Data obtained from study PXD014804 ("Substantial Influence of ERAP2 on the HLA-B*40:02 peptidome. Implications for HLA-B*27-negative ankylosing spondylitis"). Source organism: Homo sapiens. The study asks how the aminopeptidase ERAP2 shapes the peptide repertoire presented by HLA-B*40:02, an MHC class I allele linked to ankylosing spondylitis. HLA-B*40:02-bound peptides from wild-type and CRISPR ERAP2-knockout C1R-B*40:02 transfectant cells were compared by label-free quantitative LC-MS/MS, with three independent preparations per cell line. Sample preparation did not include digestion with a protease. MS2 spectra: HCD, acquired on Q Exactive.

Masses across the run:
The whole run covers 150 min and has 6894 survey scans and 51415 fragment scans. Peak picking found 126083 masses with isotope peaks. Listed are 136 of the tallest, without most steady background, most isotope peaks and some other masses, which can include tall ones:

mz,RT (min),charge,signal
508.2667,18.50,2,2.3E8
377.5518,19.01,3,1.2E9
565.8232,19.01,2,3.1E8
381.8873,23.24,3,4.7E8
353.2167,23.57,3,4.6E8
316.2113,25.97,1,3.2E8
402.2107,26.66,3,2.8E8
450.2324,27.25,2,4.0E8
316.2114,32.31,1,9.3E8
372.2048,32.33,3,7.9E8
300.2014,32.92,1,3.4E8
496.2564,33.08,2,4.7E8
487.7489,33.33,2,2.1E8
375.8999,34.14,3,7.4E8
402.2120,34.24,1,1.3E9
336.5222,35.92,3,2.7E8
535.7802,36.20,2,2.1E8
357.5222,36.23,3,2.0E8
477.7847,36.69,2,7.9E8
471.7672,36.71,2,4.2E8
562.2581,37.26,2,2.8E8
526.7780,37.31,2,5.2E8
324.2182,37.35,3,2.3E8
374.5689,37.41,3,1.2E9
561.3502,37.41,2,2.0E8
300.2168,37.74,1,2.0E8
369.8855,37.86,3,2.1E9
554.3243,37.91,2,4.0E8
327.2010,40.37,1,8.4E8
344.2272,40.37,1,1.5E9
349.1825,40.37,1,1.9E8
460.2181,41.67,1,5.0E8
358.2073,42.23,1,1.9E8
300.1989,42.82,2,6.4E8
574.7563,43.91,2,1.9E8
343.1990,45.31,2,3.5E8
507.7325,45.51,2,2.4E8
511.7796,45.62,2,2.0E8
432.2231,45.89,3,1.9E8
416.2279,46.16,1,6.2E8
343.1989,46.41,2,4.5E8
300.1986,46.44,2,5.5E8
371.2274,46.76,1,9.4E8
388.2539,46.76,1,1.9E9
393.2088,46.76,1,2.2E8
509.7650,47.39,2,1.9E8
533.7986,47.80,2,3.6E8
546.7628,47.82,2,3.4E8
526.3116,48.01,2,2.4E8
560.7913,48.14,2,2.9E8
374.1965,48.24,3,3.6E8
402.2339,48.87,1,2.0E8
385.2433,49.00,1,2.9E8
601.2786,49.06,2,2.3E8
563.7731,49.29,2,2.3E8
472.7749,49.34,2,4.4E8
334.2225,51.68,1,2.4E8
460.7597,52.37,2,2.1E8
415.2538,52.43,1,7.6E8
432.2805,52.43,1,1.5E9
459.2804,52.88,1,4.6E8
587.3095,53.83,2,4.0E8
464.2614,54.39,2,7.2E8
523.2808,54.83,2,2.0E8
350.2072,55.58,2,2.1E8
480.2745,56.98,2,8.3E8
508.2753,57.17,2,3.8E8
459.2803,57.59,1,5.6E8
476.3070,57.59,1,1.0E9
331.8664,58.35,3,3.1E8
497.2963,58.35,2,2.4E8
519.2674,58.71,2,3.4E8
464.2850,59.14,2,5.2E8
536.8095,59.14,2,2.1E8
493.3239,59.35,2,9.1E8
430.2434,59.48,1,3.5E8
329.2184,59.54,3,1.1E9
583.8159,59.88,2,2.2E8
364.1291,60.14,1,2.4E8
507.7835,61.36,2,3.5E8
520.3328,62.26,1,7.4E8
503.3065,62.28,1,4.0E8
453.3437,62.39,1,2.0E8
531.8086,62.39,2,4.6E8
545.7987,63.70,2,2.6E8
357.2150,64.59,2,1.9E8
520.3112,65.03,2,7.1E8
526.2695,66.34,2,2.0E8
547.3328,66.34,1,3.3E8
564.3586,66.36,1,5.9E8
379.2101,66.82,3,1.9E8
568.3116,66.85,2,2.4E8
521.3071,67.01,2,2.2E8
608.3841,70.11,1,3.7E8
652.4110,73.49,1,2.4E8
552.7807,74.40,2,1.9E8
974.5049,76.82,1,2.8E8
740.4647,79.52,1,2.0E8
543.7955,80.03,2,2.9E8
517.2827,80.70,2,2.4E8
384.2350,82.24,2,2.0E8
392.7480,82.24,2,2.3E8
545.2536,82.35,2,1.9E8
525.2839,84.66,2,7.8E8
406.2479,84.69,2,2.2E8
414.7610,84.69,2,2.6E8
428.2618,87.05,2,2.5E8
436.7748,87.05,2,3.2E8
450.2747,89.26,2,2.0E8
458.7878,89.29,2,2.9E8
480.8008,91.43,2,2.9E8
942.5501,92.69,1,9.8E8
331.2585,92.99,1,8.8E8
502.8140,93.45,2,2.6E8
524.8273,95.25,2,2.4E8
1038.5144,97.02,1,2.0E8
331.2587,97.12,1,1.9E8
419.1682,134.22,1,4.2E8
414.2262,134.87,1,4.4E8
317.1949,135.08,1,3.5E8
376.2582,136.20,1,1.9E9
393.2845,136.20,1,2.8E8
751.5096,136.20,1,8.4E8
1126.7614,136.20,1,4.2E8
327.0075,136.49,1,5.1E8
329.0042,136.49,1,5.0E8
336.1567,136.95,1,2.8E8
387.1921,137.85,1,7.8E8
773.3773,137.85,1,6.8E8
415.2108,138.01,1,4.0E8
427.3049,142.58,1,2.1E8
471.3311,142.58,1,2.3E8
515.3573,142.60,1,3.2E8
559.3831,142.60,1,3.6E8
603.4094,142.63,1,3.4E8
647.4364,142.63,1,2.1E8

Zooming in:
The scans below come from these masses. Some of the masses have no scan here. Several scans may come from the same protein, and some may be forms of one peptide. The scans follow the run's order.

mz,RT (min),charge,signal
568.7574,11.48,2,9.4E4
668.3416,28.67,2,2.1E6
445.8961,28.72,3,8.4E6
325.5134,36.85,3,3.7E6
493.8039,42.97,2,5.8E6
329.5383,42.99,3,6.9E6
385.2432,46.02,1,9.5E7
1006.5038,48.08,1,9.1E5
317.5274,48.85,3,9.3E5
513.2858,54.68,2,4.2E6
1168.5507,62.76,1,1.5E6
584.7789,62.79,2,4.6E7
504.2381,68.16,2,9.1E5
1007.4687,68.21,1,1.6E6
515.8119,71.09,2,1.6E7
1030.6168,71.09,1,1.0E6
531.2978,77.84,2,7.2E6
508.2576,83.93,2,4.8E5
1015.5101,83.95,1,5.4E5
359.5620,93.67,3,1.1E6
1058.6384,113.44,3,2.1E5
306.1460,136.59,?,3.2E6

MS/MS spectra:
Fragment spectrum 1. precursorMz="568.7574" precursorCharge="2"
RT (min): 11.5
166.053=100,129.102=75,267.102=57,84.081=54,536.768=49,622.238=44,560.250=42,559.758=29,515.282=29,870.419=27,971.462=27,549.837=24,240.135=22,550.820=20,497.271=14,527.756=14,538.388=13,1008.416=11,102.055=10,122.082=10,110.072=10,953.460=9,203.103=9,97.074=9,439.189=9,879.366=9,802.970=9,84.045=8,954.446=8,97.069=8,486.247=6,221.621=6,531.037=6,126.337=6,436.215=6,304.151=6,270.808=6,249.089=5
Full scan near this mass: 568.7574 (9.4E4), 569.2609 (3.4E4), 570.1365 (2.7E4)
Putative peptide: KEKEPEETM[+15.9949]
ID confidence: good
Fragment assignments:
166.053: y1
267.102: y2
84.081: imm(K-17)
622.238: y5
560.250: precursor-17^2
559.758: precursor-18^2
515.282: b4
870.419: b7
971.462: b8
240.135: b2-18
497.271: b4-18
1008.416: y8
102.055: imm(E)
953.460: b8-18
203.103: y2-64
84.045: imm(E-18)
954.446: b8-17
249.089: y2-18

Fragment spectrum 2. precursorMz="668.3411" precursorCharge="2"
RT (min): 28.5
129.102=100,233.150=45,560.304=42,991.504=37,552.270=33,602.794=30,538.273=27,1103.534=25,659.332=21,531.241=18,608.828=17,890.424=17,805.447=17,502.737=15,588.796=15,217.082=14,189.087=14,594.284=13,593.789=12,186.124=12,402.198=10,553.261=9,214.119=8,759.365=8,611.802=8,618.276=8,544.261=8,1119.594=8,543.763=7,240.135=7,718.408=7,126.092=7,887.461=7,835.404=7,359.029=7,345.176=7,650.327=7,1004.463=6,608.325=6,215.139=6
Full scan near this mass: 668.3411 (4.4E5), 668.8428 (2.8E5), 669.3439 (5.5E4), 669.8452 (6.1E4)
Putative peptide: SEKGESSGKNVTL
ID confidence: firm
Fragment assignments:
233.150: y2
560.304: y11^2
991.504: y10
552.270: b11^2
602.794: b12^2
1103.534: b11
659.332: precursor-18^2
531.241: b5
890.424: b9
805.447: y8
502.737: b10^2
217.082: b2
189.087: a2
594.284: b12-17^2
593.789: b12-18^2
186.124: internal KG
402.198: b4
214.119: internal NV
618.276: b6
544.261: b11-17^2 iso1
1119.594: y11
543.763: b11-17^2
718.408: y7
345.176: b3
1004.463: b10
215.139: y2-18

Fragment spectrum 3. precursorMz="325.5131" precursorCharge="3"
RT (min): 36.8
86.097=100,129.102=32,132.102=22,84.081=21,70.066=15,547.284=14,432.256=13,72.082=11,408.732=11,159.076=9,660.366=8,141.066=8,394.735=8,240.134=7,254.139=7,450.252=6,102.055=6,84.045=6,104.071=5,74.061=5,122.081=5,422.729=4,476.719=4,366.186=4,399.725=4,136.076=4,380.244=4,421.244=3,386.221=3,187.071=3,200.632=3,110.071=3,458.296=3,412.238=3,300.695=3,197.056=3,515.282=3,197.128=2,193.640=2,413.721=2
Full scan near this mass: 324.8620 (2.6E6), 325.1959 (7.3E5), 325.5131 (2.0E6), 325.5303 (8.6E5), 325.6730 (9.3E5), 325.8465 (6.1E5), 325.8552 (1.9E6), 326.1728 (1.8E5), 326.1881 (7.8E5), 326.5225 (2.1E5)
Putative peptide: GEKLDGRSL
ID confidence: firm
Fragment assignments:
86.097: imm(L/I)
132.102: y1
84.081: imm(K-17)
547.284: y5
432.256: y4
159.076: a2
660.366: y6
394.735: y7^2
450.252: y8-18^2
102.055: imm(E)
84.045: imm(E-18)
386.221: y7-17^2
187.071: b2

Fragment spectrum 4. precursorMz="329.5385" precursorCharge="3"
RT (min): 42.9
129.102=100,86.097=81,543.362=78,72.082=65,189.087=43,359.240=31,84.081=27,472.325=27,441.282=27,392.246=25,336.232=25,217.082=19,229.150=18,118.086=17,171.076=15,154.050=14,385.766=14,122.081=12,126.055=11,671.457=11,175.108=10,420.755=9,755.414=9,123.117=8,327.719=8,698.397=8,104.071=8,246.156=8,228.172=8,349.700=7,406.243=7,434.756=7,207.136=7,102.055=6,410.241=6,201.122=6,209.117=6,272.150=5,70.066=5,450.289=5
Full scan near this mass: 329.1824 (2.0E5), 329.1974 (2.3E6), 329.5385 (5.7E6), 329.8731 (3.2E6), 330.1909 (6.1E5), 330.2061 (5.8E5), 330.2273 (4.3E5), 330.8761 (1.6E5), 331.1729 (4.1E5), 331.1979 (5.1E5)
Putative peptide: SEVKALIRA
ID confidence: firm
Fragment assignments:
86.097: imm(L/I)
543.362: y5
72.082: imm(V)
189.087: a2
359.240: y3
84.081: imm(K-17)
472.325: y4
441.282: y8-18^2
336.232: y6^2
217.082: b2
385.766: y7^2
671.457: y6
327.719: y6-17^2
246.156: y2
228.172: internal VK
102.055: imm(E)
450.289: y8^2

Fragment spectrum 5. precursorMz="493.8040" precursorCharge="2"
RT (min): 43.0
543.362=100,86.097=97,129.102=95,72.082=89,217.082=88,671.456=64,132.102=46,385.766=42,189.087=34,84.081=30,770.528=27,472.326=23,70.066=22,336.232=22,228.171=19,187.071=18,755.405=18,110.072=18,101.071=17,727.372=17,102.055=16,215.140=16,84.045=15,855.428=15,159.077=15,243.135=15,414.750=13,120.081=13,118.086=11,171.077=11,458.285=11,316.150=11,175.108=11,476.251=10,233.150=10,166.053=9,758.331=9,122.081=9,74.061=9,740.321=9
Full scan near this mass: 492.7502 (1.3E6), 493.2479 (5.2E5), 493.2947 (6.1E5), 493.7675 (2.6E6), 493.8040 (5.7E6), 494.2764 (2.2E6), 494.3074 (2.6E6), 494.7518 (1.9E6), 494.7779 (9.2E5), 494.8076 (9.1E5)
The same neutral mass as scan 4, at another charge and at about the same time. Recurring here: that scan's b2, y4, y5, y6, y6^2 and y7^2.
Putative peptide: SEVKALIRA
ID confidence: firm
Fragment assignments:
543.362: y5
86.097: imm(L/I)
72.082: imm(V)
217.082: b2
671.456: y6
385.766: y7^2
189.087: a2
84.081: imm(K-17)
770.528: y7
472.326: y4
336.232: y6^2
228.171: internal VK
102.055: imm(E)
84.045: imm(E-18)
316.150: b3

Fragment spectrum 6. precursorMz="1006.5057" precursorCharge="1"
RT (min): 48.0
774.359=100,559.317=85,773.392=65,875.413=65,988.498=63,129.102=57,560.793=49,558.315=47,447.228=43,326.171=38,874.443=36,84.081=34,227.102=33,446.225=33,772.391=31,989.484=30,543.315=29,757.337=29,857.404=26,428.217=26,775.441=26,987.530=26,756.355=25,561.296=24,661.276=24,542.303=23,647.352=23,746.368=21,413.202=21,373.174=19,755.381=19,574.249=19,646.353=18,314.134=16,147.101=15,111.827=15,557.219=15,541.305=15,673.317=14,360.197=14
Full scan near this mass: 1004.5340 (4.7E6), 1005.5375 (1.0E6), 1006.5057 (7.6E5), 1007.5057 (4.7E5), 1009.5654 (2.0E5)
Putative peptide: KEDSNSLTL
ID confidence: firm
Fragment assignments:
774.359: b7
875.413: b8
988.498: precursor-18
84.081: imm(K-17)
989.484: precursor-17
757.337: b7-17
857.404: b8-18
756.355: b7-18
661.276: b6
746.368: a7
373.174: b3
574.249: b5
557.219: b5-17

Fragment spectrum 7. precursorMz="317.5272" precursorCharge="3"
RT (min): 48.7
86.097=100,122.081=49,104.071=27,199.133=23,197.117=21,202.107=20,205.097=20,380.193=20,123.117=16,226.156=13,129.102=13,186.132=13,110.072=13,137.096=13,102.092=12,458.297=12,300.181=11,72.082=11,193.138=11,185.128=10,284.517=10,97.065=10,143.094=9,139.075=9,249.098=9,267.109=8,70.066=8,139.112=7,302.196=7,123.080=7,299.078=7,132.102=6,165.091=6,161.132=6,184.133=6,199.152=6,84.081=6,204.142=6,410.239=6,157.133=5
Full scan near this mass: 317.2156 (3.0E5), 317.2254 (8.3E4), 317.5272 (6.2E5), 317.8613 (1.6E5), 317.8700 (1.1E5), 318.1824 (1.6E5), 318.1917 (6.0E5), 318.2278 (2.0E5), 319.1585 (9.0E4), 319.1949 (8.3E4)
Putative peptide: LEHIPKTL
ID confidence: good
Fragment assignments:
86.097: imm(L/I)
380.193: b3
110.072: imm(H)
458.297: y4
70.066: imm(P)
132.102: y1
84.081: imm(K-17)
410.239: b7^2

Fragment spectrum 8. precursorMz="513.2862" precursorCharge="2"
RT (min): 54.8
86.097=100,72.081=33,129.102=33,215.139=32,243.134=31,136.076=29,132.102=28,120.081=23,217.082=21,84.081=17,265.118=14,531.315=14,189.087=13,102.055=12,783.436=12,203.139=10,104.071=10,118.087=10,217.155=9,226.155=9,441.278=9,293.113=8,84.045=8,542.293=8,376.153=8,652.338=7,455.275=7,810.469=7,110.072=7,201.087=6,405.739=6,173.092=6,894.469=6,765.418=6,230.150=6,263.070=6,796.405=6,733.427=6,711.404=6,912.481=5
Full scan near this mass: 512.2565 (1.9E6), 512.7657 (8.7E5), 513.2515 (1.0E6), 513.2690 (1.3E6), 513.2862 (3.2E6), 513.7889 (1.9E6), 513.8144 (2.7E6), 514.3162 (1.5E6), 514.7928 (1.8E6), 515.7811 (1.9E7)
Putative peptide: LEIQHTTAL
ID confidence: firm
Fragment assignments:
86.097: imm(L/I)
215.139: a2
243.134: b2
132.102: y1
102.055: imm(E)
783.436: y7
203.139: y2
84.045: imm(E-18)
542.293: y5
652.338: y6-18
110.072: imm(H)
173.092: internal TA
894.469: b8
912.481: y8

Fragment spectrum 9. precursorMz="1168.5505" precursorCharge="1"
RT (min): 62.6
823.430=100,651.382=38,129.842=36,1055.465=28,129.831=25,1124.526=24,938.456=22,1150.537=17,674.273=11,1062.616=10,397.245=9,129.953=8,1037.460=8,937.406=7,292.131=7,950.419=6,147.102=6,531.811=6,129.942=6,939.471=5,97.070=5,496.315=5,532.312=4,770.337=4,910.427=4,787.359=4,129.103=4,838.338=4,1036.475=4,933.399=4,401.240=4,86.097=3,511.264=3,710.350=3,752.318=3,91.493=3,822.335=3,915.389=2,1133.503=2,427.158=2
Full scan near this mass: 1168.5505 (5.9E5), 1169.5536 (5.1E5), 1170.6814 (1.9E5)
Putative peptide: TEDGDRLYSL
ID confidence: firm
Fragment assignments:
823.430: y7
651.382: y5
938.456: y8
1150.537: precursor-18
674.273: b6
1037.460: b9
950.419: b8
770.337: b7-17
787.359: b7
933.399: b8-17
86.097: imm(L/I)

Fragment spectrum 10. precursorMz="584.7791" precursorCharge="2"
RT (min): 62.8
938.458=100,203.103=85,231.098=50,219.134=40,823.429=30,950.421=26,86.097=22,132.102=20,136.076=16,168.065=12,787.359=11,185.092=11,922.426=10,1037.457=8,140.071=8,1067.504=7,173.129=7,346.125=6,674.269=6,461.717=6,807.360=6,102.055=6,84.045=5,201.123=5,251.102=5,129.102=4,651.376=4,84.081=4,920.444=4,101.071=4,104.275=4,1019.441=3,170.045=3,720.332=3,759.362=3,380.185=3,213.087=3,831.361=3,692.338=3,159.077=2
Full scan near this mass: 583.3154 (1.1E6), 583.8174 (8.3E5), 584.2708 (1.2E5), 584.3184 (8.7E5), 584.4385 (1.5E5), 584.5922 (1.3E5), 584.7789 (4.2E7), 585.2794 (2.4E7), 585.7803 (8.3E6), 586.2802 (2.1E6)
The same neutral mass as scan 9, in a different charge state and at about the same time. Recurring here: that scan's b6, b7, b8, b9, y5, y7 and y8.
Putative peptide: TEDGDRLYSL
ID confidence: firm
Fragment assignments:
938.458: y8
203.103: a2
231.098: b2
219.134: y2
823.429: y7
950.421: b8
86.097: imm(L/I)
132.102: y1
136.076: imm(Y)
787.359: b7
922.426: a8
1037.457: b9
1067.504: y9
346.125: b3
674.269: b6
102.055: imm(E)
84.045: imm(E-18)
201.123: y2-18
251.102: internal YS
651.376: y5
920.444: y8-18
1019.441: b9-18
759.362: a7
213.087: b2-18

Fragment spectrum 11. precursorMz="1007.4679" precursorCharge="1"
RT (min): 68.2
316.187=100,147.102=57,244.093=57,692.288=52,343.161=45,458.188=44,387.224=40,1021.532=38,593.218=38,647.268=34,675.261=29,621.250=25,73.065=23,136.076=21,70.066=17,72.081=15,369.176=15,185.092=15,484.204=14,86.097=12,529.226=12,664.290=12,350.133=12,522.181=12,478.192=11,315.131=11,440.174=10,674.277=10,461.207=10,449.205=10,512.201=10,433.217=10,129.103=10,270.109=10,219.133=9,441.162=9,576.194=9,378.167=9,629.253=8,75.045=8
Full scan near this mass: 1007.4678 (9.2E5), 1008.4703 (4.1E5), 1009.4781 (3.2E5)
Putative peptide: NEVDYAPSL
ID confidence: firm
Fragment assignments:
316.187: y3
244.093: b2
692.288: b6
343.161: b3
458.188: b4
387.224: y4
675.261: b6-17
621.250: b5
136.076: imm(Y)
70.066: imm(P)
72.081: imm(V)
185.092: internal PS
86.097: imm(L/I)
664.290: a6
350.133: internal DYA
440.174: b4-18
674.277: b6-18
449.205: internal VDYA
219.133: y2
441.162: b4-17
378.167: internal VDY

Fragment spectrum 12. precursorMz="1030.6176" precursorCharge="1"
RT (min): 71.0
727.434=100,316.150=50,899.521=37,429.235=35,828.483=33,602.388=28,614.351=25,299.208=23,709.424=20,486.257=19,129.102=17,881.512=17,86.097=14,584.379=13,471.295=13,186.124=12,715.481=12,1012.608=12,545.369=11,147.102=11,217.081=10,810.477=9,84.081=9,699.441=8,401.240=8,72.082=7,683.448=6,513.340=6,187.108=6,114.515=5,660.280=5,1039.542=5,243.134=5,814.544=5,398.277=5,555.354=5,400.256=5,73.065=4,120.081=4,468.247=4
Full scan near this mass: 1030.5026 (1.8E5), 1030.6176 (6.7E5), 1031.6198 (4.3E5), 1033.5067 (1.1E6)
Putative peptide: SEVIGKITAL
ID confidence: firm
Fragment assignments:
727.434: b7
316.150: b3
899.521: b9
429.235: b4
828.483: b8
602.388: y6
614.351: b6
299.208: internal IGK
709.424: b7-18
486.257: b5
881.512: b9-18
86.097: imm(L/I)
584.379: y6-18
186.124: internal GK
1012.608: precursor-18
545.369: y5
217.081: b2
810.477: b8-18
84.081: imm(K-17)
699.441: a7
401.240: a4
72.082: imm(V)
814.544: y8
398.277: internal VIGK
400.256: internal GKIT
468.247: b5-18

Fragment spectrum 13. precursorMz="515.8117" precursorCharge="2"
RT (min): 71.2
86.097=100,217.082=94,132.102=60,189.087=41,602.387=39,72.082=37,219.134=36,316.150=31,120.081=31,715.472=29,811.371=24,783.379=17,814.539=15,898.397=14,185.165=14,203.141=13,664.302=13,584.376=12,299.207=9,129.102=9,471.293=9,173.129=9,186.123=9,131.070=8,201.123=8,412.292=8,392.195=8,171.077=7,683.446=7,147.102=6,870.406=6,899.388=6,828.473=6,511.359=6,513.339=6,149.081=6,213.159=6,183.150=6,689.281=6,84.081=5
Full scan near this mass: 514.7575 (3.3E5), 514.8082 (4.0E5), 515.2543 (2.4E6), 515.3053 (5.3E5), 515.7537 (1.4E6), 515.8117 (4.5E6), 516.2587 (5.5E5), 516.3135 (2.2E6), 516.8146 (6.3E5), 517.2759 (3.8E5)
The same neutral mass as scan 12, in a different charge state and at about the same time. Recurring here: scan 12's b2, b3, y6 and y8.
Putative peptide: SEVIGKITAL
ID confidence: firm
Fragment assignments:
86.097: imm(L/I)
217.082: b2
132.102: y1
189.087: a2
602.387: y6
72.082: imm(V)
316.150: b3
715.472: y7
814.539: y8
185.165: internal VI-28
203.141: y2
584.376: y6-18
299.207: internal IGK
186.123: internal GK
412.292: internal IGKI
213.159: internal VI
84.081: imm(K-17)

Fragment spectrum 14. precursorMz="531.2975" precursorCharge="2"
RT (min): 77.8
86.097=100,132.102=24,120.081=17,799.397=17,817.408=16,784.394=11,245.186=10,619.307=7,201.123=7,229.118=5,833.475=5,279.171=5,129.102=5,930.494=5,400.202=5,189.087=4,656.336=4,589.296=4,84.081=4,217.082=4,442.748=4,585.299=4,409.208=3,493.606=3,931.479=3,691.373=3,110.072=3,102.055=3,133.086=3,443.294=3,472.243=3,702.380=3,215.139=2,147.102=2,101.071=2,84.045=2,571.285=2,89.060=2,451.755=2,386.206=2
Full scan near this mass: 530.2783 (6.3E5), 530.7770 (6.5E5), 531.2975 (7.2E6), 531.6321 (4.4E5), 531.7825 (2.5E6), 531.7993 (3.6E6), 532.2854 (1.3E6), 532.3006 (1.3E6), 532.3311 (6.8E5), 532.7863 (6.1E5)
Putative peptide: VEKDFPTIL
ID confidence: firm
Fragment assignments:
86.097: imm(L/I)
132.102: y1
120.081: imm(F)
799.397: b7-18
817.408: b7
245.186: y2
619.307: b5
201.123: a2
229.118: b2
833.475: y7
930.494: b8
400.202: b7-18^2
84.081: imm(K-17)
409.208: b7^2
102.055: imm(E)
472.243: b4
215.139: internal TI
84.045: imm(E-18)

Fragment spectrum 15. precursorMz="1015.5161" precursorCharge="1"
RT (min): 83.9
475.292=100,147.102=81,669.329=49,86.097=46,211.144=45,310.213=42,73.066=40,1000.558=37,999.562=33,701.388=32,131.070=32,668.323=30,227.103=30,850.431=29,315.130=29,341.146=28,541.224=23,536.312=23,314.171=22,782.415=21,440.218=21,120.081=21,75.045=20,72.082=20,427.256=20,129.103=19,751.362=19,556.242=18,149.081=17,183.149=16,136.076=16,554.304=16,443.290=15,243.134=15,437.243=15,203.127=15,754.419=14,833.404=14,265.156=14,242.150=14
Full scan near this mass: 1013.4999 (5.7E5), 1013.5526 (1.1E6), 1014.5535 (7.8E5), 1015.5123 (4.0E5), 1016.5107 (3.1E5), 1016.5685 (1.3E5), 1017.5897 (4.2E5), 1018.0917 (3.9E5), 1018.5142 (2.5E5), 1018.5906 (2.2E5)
Putative peptide: AENPEPLVF
ID confidence: good
Fragment assignments:
475.292: y4
86.097: imm(L/I)
310.213: internal PLV
701.388: y6
850.431: b8
315.130: b3
341.146: internal ENP
541.224: b5
536.312: internal PEPLV
120.081: imm(F)
72.082: imm(V)
751.362: b7
437.243: internal PEPL
833.404: b8-17
265.156: y2

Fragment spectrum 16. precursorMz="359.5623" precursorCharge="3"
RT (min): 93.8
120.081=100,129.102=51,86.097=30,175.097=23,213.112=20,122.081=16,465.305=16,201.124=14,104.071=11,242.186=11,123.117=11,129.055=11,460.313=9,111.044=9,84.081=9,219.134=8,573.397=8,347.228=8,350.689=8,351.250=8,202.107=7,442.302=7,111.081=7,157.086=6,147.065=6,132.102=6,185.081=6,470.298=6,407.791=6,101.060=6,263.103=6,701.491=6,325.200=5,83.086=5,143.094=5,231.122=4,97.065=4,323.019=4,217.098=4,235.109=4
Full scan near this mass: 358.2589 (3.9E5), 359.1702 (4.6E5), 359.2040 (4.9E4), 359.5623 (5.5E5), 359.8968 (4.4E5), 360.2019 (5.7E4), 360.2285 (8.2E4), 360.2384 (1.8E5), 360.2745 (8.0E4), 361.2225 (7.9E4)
Putative peptide: FDLKILKSL
ID confidence: firm
Fragment assignments:
120.081: imm(F)
86.097: imm(L/I)
465.305: y8^2
201.124: y2-18
242.186: internal LK
460.313: y4
84.081: imm(K-17)
219.134: y2
573.397: y5
347.228: y3
351.250: y6^2
442.302: y4-18
132.102: y1
470.298: internal DLKI
407.791: y7^2
263.103: b2
701.491: y6
235.109: a2

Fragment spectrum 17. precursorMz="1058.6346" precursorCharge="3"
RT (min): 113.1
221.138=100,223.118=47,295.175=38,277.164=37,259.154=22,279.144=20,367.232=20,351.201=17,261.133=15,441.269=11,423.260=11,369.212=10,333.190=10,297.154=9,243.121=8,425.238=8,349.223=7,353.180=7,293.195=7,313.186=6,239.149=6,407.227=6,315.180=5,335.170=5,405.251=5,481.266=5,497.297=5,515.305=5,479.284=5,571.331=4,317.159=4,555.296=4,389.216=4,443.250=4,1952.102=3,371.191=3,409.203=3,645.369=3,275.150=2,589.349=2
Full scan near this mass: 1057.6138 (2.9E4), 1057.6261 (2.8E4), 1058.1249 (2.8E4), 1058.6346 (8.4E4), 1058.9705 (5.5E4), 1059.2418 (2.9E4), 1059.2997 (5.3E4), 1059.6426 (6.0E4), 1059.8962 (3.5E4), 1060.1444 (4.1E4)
Putative peptide: not identified

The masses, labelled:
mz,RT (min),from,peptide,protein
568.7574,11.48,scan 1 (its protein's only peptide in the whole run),KEKEPEETM[+15.9949],DROSHA (rests on one peptide)
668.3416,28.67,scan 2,SEKGESSGKNVTL,RPL4
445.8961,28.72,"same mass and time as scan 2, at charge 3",SEKGESSGKNVTL,RPL4
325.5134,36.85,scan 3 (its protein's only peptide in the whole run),GEKLDGRSL,PPIL2 (rests on one peptide)
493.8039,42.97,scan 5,SEVKALIRA,ZW10
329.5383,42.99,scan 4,SEVKALIRA,ZW10
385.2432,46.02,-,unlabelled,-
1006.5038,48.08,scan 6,KEDSNSLTL,RABEPK
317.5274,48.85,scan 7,LEHIPKTL,SUN1
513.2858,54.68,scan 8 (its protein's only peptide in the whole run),LEIQHTTAL,TRIM65 (rests on one peptide)
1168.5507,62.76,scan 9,TEDGDRLYSL,ZW10
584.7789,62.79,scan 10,TEDGDRLYSL,ZW10
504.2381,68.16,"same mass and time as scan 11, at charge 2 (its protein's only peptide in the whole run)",NEVDYAPSL,CDIN1 (rests on one peptide)
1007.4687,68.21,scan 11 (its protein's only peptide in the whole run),NEVDYAPSL,CDIN1 (rests on one peptide)
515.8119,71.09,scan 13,SEVIGKITAL,ZW10
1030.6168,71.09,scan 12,SEVIGKITAL,ZW10
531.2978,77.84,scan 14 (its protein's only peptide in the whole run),VEKDFPTIL,ZNF549 (rests on one peptide)
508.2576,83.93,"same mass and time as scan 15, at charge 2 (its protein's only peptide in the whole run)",AENPEPLVF,CDH17 (rests on one peptide)
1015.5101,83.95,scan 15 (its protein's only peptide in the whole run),AENPEPLVF,CDH17 (rests on one peptide)
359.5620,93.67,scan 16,FDLKILKSL,ZW10
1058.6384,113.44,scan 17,unlabelled,-
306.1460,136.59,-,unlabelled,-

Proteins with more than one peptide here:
- Scans 4, 5, 9, 10, 12, 13 and 16: 4 peptides of Centromere/kinetochore protein zw10 homolog (ZW10, O43264). These scans cover residues 154-162, 662-671, 676-685 and 755-763 of its 779 residues.